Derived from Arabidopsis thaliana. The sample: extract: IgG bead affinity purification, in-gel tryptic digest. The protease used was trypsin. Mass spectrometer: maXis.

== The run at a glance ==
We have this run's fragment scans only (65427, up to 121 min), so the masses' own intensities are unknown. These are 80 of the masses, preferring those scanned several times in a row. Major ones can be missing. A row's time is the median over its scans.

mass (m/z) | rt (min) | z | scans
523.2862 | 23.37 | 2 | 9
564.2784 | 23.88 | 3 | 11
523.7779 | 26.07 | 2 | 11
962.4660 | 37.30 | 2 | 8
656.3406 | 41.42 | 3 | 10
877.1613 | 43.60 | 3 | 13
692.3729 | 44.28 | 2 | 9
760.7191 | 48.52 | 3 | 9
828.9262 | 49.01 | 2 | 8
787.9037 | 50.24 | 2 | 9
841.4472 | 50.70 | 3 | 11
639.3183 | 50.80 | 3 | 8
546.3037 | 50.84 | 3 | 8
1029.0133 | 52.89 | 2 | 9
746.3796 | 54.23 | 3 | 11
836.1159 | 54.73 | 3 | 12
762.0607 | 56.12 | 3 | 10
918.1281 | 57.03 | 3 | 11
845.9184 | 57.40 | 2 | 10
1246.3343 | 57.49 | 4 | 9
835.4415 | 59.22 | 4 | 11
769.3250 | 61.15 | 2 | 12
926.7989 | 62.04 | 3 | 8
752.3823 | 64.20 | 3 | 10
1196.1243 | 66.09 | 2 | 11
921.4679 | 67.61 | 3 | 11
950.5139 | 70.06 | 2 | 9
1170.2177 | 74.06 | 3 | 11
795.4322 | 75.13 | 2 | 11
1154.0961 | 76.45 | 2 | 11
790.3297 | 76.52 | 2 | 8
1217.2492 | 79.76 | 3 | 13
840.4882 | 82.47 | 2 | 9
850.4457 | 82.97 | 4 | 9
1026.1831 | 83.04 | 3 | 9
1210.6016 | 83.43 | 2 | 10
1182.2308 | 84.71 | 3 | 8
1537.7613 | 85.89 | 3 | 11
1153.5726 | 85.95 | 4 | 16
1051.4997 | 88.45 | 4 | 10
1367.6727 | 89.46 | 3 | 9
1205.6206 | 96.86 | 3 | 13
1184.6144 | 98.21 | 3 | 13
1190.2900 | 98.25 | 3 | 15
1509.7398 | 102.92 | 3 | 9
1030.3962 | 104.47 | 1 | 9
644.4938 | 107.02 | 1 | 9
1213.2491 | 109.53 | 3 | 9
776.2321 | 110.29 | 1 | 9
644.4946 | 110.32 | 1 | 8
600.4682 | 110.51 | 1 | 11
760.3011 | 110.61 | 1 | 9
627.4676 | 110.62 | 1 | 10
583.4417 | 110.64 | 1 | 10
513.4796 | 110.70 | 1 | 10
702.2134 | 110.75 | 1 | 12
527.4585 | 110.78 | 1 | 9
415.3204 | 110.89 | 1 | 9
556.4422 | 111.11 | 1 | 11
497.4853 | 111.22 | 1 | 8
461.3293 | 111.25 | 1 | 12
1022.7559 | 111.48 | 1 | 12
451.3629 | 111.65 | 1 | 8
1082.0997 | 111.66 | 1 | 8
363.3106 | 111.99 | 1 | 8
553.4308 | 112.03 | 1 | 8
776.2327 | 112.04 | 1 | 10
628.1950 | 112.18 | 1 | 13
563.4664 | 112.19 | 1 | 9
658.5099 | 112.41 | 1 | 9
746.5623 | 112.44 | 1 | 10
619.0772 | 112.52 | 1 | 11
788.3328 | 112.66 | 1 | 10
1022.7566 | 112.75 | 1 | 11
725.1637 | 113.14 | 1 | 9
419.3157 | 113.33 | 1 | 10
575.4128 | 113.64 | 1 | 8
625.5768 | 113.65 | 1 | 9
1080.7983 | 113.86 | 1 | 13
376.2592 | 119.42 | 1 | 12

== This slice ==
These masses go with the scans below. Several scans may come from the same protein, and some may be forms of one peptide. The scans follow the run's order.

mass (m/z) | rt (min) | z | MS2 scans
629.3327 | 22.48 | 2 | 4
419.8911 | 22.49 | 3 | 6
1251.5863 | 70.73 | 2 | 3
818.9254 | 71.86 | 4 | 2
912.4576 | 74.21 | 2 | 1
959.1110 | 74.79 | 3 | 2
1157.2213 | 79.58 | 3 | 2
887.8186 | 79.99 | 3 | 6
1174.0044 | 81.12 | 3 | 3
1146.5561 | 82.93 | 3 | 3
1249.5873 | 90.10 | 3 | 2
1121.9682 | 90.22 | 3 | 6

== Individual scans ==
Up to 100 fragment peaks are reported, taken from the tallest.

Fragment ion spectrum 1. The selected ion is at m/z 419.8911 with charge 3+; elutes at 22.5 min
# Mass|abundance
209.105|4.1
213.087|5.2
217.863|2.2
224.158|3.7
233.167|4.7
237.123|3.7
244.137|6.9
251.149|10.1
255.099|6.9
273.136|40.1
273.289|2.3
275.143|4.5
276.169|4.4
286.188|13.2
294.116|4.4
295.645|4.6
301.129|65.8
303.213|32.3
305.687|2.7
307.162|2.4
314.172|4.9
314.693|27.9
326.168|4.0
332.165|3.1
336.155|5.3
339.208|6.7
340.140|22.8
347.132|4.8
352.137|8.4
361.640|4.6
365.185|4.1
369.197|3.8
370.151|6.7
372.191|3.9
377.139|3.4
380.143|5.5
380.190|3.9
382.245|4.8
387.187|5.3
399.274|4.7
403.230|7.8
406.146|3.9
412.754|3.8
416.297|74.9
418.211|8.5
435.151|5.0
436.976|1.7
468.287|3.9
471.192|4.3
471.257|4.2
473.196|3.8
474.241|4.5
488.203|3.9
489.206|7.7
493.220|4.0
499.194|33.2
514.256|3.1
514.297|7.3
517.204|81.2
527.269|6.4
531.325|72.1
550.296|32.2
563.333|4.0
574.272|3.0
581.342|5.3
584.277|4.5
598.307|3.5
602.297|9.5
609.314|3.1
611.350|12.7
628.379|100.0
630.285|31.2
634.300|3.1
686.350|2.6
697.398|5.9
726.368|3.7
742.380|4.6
Peak assignments:
303.213 → y2+ +KR
416.297 → y3+ +I
531.325 → y4+ +D
628.379 → y5+ +P
314.693 → y5++
301.129 → b2+ +HY
517.204 → b4+ +SE
630.285 → b5+ +L
286.188 → y2-NH3+
399.274 → y3-NH3+
514.297 → y4-NH3+
611.350 → y5-NH3+
305.687 → y5-H2O++
370.151 → b3-H2O+
499.194 → b4-H2O+
273.136 → a2+
489.206 → a4+
602.297 → a5+
213.087 → internal-PD
380.143 → internal-YSE
First choice: HYSELPDIKR
Match confidence: confident, 99%

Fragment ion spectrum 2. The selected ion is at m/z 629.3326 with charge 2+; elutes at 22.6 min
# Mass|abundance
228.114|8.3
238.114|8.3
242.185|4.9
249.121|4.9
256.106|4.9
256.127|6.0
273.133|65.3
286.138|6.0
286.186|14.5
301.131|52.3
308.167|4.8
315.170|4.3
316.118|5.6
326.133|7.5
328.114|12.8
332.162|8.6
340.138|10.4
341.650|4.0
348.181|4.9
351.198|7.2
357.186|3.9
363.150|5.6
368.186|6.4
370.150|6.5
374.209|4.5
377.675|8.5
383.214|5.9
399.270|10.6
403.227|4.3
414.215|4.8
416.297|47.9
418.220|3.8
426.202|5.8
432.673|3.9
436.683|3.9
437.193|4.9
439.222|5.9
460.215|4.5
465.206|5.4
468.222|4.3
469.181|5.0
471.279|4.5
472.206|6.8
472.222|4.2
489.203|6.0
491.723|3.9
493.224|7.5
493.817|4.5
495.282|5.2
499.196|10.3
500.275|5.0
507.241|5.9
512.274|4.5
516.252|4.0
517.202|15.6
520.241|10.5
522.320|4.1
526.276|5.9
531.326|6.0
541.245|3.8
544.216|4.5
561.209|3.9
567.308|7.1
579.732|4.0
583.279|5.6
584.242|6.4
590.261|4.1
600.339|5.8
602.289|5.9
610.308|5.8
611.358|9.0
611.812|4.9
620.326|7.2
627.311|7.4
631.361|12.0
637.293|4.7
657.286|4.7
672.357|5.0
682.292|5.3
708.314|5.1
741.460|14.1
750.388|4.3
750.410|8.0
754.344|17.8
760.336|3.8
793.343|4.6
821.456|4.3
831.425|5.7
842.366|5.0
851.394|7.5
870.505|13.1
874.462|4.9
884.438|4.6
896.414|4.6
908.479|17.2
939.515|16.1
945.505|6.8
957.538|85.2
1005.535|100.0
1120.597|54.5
The same neutral mass as scan 1, at another charge and at about the same time. Recurring here: scan 1's b2+, b4+, y3+ and y4+.
Peak assignments:
416.297 → y3+ +IKR
531.326 → y4+ +D
741.460 → y6+ +LP
870.505 → y7+ +E
957.538 → y8+ +S
1120.597 → y9+ +Y
301.131 → b2+ +HY
517.202 → b4+ +SE
842.366 → b7+ +LPD
286.186 → y2-NH3+
399.270 → y3-NH3+
611.358 → y5-NH3+
939.515 → y8-H2O+
370.150 → b3-H2O+
499.196 → b4-H2O+
273.133 → a2+
620.326 → prec-H2O++
242.185 → internal-IK
First choice: HYSELPDIKR
Match confidence: confident, 99%

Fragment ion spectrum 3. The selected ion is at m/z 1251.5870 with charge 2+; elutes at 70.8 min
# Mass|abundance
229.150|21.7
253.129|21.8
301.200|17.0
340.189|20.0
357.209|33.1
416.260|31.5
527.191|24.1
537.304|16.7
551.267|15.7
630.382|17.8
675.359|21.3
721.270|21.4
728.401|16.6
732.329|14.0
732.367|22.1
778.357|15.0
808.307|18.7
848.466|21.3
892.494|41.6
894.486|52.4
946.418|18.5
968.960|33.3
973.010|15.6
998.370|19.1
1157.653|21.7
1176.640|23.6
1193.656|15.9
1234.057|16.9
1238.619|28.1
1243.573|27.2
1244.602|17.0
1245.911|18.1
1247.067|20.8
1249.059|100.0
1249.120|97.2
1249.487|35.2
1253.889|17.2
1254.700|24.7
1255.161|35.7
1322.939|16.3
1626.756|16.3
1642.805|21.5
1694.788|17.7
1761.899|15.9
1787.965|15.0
Peak assignments:
416.260 → y3+ +LQR
892.494 → y7+
721.270 → b7+
808.307 → b8+ +S
First choice: MSQMEGGSPVDYNTITDLFLQR
Match confidence: possible, 55%

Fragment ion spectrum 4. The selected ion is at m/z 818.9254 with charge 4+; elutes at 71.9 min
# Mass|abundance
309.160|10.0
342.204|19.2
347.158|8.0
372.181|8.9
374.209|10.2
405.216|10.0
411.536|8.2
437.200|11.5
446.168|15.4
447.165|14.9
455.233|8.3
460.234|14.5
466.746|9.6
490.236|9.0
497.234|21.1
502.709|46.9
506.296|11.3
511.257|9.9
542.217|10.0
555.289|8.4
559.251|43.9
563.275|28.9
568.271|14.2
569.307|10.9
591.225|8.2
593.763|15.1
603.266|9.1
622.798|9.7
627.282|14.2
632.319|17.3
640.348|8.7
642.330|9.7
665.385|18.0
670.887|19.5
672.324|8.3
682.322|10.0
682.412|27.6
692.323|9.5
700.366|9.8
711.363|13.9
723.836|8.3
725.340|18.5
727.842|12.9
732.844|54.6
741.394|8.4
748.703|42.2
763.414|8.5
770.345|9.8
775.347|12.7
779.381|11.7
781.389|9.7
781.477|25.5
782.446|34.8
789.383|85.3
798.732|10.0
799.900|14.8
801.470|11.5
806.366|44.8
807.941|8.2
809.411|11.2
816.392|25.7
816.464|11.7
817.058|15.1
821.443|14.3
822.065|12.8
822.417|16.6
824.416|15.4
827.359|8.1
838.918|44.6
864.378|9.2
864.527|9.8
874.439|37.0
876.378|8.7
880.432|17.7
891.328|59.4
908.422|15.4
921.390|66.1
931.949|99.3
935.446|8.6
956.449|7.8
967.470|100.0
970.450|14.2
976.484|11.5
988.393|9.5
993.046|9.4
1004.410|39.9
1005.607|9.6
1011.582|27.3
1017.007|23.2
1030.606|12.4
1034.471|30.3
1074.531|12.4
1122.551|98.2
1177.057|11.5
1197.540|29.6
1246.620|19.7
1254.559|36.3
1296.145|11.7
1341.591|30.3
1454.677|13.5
Peak assignments:
732.844 → y12++
789.383 → y13++ +L
838.918 → y14++ +V
874.439 → y15++ +A
931.949 → y16++ +D
967.470 → y17++ +A
1017.007 → y18++ +V
1122.551 → y20++ +PN
748.703 → y20+++
1246.620 → y22++ +TF
1296.145 → y23++ +V
342.204 → b3+ +VLE
682.412 → b6+ +INL
781.477 → b7+ +V
723.836 → y12-H2O++
665.385 → b6-NH3+
864.527 → b8-H2O+
1011.582 → b9-H2O+
497.234 → internal-PNVAD
568.271 → internal-PNVADA
First choice: VLEINLVTFPNVADAVLANGMFTHYDRPR
Match confidence: probable, 90%

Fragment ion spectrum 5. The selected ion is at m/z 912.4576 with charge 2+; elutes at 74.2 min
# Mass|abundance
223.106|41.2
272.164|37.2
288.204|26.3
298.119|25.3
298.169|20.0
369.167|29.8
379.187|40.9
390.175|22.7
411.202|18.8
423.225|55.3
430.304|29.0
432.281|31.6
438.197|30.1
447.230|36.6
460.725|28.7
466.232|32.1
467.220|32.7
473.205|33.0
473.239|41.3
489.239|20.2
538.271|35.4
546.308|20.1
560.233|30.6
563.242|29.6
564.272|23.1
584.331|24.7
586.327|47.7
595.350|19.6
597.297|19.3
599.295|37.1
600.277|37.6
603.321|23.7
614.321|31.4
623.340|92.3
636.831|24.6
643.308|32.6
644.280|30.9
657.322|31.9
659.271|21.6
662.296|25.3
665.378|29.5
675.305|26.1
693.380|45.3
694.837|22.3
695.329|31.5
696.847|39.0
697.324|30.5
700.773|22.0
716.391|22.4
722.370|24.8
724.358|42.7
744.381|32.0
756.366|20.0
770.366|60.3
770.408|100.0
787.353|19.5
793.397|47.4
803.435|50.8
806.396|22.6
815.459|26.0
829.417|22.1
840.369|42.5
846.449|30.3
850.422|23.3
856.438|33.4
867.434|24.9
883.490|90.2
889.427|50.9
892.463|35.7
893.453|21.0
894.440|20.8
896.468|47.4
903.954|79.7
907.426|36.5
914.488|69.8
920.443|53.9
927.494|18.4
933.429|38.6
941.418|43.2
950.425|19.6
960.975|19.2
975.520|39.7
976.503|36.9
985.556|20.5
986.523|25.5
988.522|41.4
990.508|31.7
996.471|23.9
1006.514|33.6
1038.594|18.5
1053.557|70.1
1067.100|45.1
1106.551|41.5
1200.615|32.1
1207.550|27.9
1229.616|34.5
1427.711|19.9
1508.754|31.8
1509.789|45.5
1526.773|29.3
Peak assignments:
223.106 → y2+ +GF
466.232 → y5+ +SVG
840.369 → y9+
941.418 → y10+ +T
623.340 → b6+
770.408 → b7+ +F
883.490 → b8+ +L
1200.615 → b11+ +TSE
1053.557 → b10-H2O+
1427.711 → b14-H2O+
1526.773 → b15-H2O+
903.954 → prec-NH3++
423.225 → internal-PDPI
473.239 → internal-DPIF
First choice: ISPDPIFLTSEASSVGGF
Match confidence: probable, 90%

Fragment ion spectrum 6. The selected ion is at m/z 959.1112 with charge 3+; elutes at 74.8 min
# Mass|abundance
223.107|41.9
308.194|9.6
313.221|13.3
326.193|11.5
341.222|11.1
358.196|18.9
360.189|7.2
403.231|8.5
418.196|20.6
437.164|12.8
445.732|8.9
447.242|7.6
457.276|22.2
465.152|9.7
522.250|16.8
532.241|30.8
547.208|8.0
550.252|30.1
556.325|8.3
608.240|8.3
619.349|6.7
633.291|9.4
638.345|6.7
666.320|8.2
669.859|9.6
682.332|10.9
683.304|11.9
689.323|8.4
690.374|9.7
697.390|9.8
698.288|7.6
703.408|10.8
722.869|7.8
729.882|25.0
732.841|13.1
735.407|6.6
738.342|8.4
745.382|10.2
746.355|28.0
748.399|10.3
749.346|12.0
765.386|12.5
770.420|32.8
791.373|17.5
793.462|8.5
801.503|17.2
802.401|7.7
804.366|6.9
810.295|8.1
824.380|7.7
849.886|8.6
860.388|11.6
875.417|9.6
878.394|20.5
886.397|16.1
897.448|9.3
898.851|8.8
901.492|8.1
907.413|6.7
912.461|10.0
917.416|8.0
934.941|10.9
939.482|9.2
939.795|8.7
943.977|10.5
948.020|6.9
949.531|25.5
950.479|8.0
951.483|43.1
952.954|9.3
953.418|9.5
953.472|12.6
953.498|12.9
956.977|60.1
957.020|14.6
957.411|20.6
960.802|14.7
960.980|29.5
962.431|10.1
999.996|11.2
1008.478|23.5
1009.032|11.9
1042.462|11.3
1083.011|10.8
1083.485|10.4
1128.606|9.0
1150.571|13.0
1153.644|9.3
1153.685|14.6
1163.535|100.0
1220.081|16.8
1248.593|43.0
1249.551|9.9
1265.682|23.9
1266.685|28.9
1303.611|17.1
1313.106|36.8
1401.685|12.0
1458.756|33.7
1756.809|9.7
Peak assignments:
770.420 → y6+
849.886 → y14++
878.394 → y15++ +G
934.941 → y16++ +L
1008.478 → y17++ +F
1163.535 → y19++ +YF
1220.081 → y20++ +L
1248.593 → y21++ +G
1313.106 → y22++ +E
437.164 → b4+
550.252 → b5+ +L
860.388 → b7+ +YF
532.241 → b5-H2O+
1756.809 → b15-H2O+
223.107 → a2+
953.418 → prec-NH3+++
First choice: SYEGLYFFLGSYLSM[Oxidation]SEDPEIHFK
Match confidence: probable, 90%

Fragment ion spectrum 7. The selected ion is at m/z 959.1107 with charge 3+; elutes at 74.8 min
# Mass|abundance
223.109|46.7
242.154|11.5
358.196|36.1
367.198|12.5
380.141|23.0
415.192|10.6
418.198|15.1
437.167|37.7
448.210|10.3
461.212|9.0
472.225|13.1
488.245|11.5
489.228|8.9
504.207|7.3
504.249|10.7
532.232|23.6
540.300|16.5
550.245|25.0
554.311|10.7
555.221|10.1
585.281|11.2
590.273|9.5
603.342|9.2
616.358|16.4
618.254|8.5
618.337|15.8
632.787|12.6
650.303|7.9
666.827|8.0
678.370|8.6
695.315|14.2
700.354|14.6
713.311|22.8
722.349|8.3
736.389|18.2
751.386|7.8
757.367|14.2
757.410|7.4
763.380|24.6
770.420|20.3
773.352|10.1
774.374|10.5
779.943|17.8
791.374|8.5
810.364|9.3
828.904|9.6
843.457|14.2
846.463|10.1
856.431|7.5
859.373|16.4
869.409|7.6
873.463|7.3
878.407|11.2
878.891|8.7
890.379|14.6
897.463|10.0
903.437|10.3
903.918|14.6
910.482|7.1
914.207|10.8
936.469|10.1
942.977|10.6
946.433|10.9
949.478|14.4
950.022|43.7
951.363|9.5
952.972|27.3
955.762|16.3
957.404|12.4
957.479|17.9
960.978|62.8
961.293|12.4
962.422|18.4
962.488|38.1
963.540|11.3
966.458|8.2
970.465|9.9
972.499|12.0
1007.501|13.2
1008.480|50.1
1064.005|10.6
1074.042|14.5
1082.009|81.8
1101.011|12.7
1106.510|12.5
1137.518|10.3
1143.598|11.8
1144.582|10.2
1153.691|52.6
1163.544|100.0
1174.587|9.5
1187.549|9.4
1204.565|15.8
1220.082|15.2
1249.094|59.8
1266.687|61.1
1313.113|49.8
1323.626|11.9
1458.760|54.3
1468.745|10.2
Same precursor as scan 6 and at about the same time. The peaks in common include that scan's b4+, b5+, y6+, y15++, y17++, y19++, y20++ and y22++.
Peak assignments:
770.420 → y6+
878.407 → y15++
1008.480 → y17++ +FL
1082.009 → y18++ +F
1163.544 → y19++ +Y
1220.082 → y20++ +L
1313.113 → y22++ +EG
380.141 → b3+ +SYE
437.167 → b4+ +G
550.245 → b5+ +L
713.311 → b6+ +Y
869.409 → y15-H2O++
532.232 → b5-H2O+
695.315 → b6-H2O+
223.109 → a2+
First choice: SYEGLYFFLGSYLSM[Oxidation]SEDPEIHFK
Match confidence: probable, 90%

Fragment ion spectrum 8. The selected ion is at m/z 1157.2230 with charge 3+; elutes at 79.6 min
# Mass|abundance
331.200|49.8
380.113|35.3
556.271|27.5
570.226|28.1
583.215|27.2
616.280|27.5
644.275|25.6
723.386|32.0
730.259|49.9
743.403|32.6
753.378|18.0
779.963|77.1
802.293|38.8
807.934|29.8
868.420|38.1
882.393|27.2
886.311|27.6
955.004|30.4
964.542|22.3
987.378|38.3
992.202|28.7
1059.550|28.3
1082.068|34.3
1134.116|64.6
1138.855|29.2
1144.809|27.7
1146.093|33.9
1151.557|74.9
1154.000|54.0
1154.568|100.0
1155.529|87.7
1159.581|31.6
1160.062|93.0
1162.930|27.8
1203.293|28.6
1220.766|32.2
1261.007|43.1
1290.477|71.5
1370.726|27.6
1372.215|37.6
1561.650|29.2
Peak assignments:
583.215 → y4+
730.259 → y5+ +M[Oxidation]
987.378 → y7+ +WA
1290.477 → y10+ +SSE
1561.650 → y13+ +GTL
807.934 → b15++
955.004 → b17++ +FF
1134.116 → b21++
1370.726 → b25++
1082.068 → b20-NH3++
1151.557 → prec-NH3+++
First choice: VIVNTHAIEPQALVEFFGTLSSEWAM[Oxidation]EC[Carbamidomethyl]M[Oxidation]K
Match confidence: possible, 60%

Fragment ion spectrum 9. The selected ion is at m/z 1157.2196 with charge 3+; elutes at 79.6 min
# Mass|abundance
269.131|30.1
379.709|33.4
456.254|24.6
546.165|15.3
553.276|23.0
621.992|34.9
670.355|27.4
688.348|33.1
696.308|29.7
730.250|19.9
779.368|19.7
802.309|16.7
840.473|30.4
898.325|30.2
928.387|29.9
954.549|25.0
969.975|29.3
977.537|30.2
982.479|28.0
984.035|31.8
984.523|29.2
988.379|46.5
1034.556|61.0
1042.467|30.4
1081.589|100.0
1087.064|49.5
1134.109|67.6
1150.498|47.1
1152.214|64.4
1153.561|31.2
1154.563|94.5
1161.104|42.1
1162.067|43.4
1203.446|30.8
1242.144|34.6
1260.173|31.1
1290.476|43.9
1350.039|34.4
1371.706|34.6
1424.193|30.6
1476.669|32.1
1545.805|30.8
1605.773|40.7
Peak assignments:
730.250 → y5+
1203.446 → y9+
1290.476 → y10+ +S
928.387 → y15++
977.537 → b9+
1134.109 → b21++
1242.144 → b23++ +SE
1081.589 → b20-H2O++
First choice: VIVNTHAIEPQALVEFFGTLSSEWAM[Oxidation]EC[Carbamidomethyl]M[Oxidation]K
Match confidence: possible, 60%

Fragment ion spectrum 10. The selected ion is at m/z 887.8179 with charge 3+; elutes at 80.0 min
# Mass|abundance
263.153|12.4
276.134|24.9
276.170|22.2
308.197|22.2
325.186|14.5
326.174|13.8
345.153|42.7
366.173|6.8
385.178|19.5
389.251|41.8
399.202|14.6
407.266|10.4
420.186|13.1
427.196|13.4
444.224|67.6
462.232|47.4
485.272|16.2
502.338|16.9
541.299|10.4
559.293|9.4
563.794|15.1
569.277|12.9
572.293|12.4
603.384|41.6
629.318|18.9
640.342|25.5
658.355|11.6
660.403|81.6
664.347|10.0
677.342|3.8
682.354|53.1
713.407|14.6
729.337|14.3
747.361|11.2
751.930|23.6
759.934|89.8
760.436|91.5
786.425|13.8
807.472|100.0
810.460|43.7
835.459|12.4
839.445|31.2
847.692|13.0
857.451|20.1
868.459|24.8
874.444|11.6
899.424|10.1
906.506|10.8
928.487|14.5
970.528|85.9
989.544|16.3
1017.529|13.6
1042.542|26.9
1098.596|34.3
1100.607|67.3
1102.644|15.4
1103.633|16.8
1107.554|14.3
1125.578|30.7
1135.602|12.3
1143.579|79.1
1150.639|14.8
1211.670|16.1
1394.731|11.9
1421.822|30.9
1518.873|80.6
Peak assignments:
276.170 → y2+ +TR
389.251 → y3+ +L
502.338 → y4+ +L
603.384 → y5+ +T
660.403 → y6+ +G
807.472 → y7+ +F
970.528 → y8+ +Y
1098.596 → y9+ +Q
1211.670 → y10+ +L
1421.822 → y12+ +PL
1518.873 → y13+ +P
759.934 → y13++
810.460 → y14++ +T
1100.607 → y20++
276.134 → b2+ +FQ
462.232 → b4+ +SV
559.293 → b5+ +P
658.355 → b6+ +V
786.425 → b7+ +Q
857.451 → b8+ +A
1042.542 → b10+ +GQ
1143.579 → b11+ +T
345.153 → b3-H2O+
444.224 → b4-H2O+
640.342 → b6-H2O+
839.445 → b8-H2O+
1125.578 → b11-H2O+
308.197 → internal-PPL
325.186 → internal-PVQ
760.436 → y13++ M+1
First choice: FQSVPVQAGQTPPLLQYFGTLLTR
Match confidence: confident, 99%

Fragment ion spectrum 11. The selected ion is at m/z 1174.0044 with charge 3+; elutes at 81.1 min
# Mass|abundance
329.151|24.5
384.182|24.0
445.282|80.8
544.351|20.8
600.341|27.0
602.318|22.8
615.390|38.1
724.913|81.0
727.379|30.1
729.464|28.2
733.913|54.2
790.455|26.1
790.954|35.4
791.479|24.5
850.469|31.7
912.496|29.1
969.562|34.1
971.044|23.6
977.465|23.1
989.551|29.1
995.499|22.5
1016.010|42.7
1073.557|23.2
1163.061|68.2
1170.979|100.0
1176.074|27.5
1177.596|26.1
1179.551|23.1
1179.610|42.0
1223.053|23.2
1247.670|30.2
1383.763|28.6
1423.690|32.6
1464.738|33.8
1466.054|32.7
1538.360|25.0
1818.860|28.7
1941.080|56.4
Peak assignments:
445.282 → y4+
544.351 → y5+ +V
615.390 → y6+ +A
1941.080 → y18+
971.044 → y18++
733.913 → b14++
790.455 → b15++ +I
1538.360 → b29++
724.913 → b14-H2O++
790.954 → b15++ M+1
First choice: RGQVLLATVNEATIIPFISGQLNNLELAVNLAK
Match confidence: possible, 60%

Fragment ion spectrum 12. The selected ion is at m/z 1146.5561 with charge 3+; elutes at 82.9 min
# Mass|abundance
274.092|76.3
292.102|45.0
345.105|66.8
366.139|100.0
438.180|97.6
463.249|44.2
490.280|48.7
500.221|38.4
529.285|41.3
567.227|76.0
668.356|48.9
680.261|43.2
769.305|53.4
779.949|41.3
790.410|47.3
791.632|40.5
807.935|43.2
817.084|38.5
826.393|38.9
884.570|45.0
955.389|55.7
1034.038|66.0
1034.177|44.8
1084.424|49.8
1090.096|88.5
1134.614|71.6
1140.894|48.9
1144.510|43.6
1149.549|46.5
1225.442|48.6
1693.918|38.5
Peak assignments:
438.180 → y3+ +C[Carbamidomethyl]MK
567.227 → y4+ +E
769.305 → y6+ +AM
955.389 → y7+ +W
1084.424 → y8+ +E
807.935 → b15++
1034.038 → b19++
680.261 → y5-H2O+
529.285 → b10-NH3++
1140.894 → prec-NH3+++
First choice: VIVNTHAIEPQALVEFFGTLSSEWAMEC[Carbamidomethyl]MK
Match confidence: possible, 60%

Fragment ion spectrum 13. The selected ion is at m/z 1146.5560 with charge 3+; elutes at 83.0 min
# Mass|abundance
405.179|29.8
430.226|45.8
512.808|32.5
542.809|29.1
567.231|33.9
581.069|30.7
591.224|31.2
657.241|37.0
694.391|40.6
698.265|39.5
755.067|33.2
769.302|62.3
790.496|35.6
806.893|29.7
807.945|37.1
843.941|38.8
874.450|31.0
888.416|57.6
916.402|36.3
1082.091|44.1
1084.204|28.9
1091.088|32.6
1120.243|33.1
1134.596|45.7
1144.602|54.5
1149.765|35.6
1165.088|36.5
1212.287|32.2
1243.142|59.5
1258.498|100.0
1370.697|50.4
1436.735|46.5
Peak assignments:
567.231 → y4+
698.265 → y5+ +M
769.302 → y6+ +A
1258.498 → y10+
807.945 → b15++
1370.697 → b25++
1082.091 → b20-NH3++
First choice: VIVNTHAIEPQALVEFFGTLSSEWAMEC[Carbamidomethyl]MK
Match confidence: possible, 60%

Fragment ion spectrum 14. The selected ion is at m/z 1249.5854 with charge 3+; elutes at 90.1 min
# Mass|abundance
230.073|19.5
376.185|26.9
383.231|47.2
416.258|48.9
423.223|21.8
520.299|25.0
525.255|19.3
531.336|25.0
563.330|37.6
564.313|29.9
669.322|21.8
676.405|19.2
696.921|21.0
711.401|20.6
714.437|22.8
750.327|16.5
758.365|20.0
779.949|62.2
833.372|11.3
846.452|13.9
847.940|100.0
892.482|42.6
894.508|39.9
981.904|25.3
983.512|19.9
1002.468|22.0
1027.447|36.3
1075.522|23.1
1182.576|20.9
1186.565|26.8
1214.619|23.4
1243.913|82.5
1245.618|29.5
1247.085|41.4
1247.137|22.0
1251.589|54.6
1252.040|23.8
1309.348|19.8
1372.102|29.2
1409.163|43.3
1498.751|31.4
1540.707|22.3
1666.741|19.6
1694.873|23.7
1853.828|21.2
Peak assignments:
416.258 → y3+ +LQR
563.330 → y4+ +F
676.405 → y5+ +L
892.482 → y7+ +TD
1498.751 → y12+
1694.873 → y14+ +PV
847.940 → y14++
1251.589 → y22++
1409.163 → y25++ +ALM
669.322 → b7+
1243.913 → prec-NH3+++
376.185 → internal-DLF
First choice: TDPQGAVNFALMMSQMEGGSPVDYNTITDLFLQR
Match confidence: probable, 90%

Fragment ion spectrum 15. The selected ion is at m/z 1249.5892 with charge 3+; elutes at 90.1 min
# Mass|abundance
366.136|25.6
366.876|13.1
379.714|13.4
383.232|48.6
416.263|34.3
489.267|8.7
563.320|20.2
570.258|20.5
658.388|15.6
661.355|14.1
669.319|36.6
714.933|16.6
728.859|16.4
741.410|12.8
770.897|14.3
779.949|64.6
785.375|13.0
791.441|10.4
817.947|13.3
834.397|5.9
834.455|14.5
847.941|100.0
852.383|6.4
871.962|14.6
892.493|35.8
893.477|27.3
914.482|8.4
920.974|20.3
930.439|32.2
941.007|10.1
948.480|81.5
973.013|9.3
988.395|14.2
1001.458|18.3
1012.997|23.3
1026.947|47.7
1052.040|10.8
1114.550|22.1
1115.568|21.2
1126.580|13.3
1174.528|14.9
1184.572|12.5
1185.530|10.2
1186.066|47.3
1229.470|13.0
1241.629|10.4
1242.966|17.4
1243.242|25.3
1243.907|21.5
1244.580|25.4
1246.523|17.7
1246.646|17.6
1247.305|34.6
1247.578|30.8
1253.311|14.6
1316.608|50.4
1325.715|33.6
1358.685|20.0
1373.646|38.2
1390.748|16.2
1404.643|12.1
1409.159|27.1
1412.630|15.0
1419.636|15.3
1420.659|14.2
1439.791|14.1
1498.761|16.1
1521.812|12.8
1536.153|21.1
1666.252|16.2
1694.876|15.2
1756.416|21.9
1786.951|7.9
The same precursor as scan 14 and at about the same time. The peaks in common include scan 14's b7+, y3+, y4+, y7+, y12+, y14+, y14++ and y25++.
Peak assignments:
416.263 → y3+ +LQR
563.320 → y4+ +F
791.441 → y6+ +DL
892.493 → y7+ +T
1498.761 → y12+
1694.876 → y14+ +PV
847.941 → y14++
948.480 → y17++ +GGS
1012.997 → y18++ +E
1186.066 → y21++ +SQM
1373.646 → y24++ +LMM
1409.159 → y25++ +A
570.258 → b6+
669.319 → b7+ +V
930.439 → b9+ +NF
1001.458 → b10+ +A
1114.550 → b11+ +L
1243.907 → prec-NH3+++
489.267 → internal-DLFL
First choice: TDPQGAVNFALMMSQMEGGSPVDYNTITDLFLQR
Match confidence: probable, 90%

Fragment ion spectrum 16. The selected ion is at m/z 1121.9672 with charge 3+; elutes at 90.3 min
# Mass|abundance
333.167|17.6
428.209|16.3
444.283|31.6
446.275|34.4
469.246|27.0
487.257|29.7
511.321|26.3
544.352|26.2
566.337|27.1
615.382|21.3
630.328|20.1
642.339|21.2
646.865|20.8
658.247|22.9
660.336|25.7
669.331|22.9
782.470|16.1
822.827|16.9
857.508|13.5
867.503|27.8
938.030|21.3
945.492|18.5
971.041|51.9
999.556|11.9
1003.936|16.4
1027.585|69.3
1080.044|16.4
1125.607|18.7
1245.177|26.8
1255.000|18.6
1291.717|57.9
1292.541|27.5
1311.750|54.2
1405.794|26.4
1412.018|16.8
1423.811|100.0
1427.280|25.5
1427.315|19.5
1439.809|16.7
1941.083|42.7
Peak assignments:
544.352 → y5+
615.382 → y6+ +A
857.508 → y8+ +EL
1311.750 → y12+
1439.809 → y13+ +Q
1941.083 → y18+
971.041 → y18++
1027.585 → y19++ +I
1291.717 → y24++
1427.280 → y27++ +ATV
511.321 → b5+
782.470 → b8+ +ATV
1423.811 → b14+
1405.794 → b14-H2O+
630.328 → internal-PFISGQ
First choice: GQVLLATVNEATIIPFISGQLNNLELAVNLAK
Match confidence: probable, 90%

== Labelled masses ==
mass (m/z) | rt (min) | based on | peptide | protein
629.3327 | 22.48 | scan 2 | HYSELPDIKR | CHC2 (or a close relative)
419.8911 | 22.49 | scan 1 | HYSELPDIKR | CHC2 (or a close relative)
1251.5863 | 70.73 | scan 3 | MSQMEGGSPVDYNTITDLFLQR (uncertain) | CHC2, if the peptide is right
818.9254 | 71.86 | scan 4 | VLEINLVTFPNVADAVLANGMFTHYDRPR | CHC2
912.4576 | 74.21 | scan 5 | ISPDPIFLTSEASSVGGF | CHC2 (or a close relative)
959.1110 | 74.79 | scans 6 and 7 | SYEGLYFFLGSYLSM[Oxidation]SEDPEIHFK | CHC2 (or a close relative)
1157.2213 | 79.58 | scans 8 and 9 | VIVNTHAIEPQALVEFFGTLSSEWAM[Oxidation]EC[Carbamidomethyl]M[Oxidation]K (uncertain) | CHC2 (or a close relative), if the peptide is right
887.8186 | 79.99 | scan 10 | FQSVPVQAGQTPPLLQYFGTLLTR | CHC2 (or a close relative)
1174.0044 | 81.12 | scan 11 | RGQVLLATVNEATIIPFISGQLNNLELAVNLAK (uncertain) | CHC2 (or a close relative), if the peptide is right
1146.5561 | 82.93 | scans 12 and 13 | VIVNTHAIEPQALVEFFGTLSSEWAMEC[Carbamidomethyl]MK (uncertain) | CHC2 (or a close relative), if the peptide is right
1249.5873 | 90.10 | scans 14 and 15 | TDPQGAVNFALMMSQMEGGSPVDYNTITDLFLQR | CHC2
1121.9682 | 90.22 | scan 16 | GQVLLATVNEATIIPFISGQLNNLELAVNLAK | CHC2 (or a close relative)

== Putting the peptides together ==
- Scans 1, 2, 4, 5, 6, 7, 10, 14, 15 and 16: 7 peptides of Clathrin heavy chain 2 (CHC2, Q0WLB5). These scans cover residues 311-328, 335-366, 414-437, 537-570, 598-626, 643-652 and 721-744 of its 1703 residues. 5 of the peptides could also come from a close relative. Scans 3, 8, 9, 11, 12 and 13 may belong here too.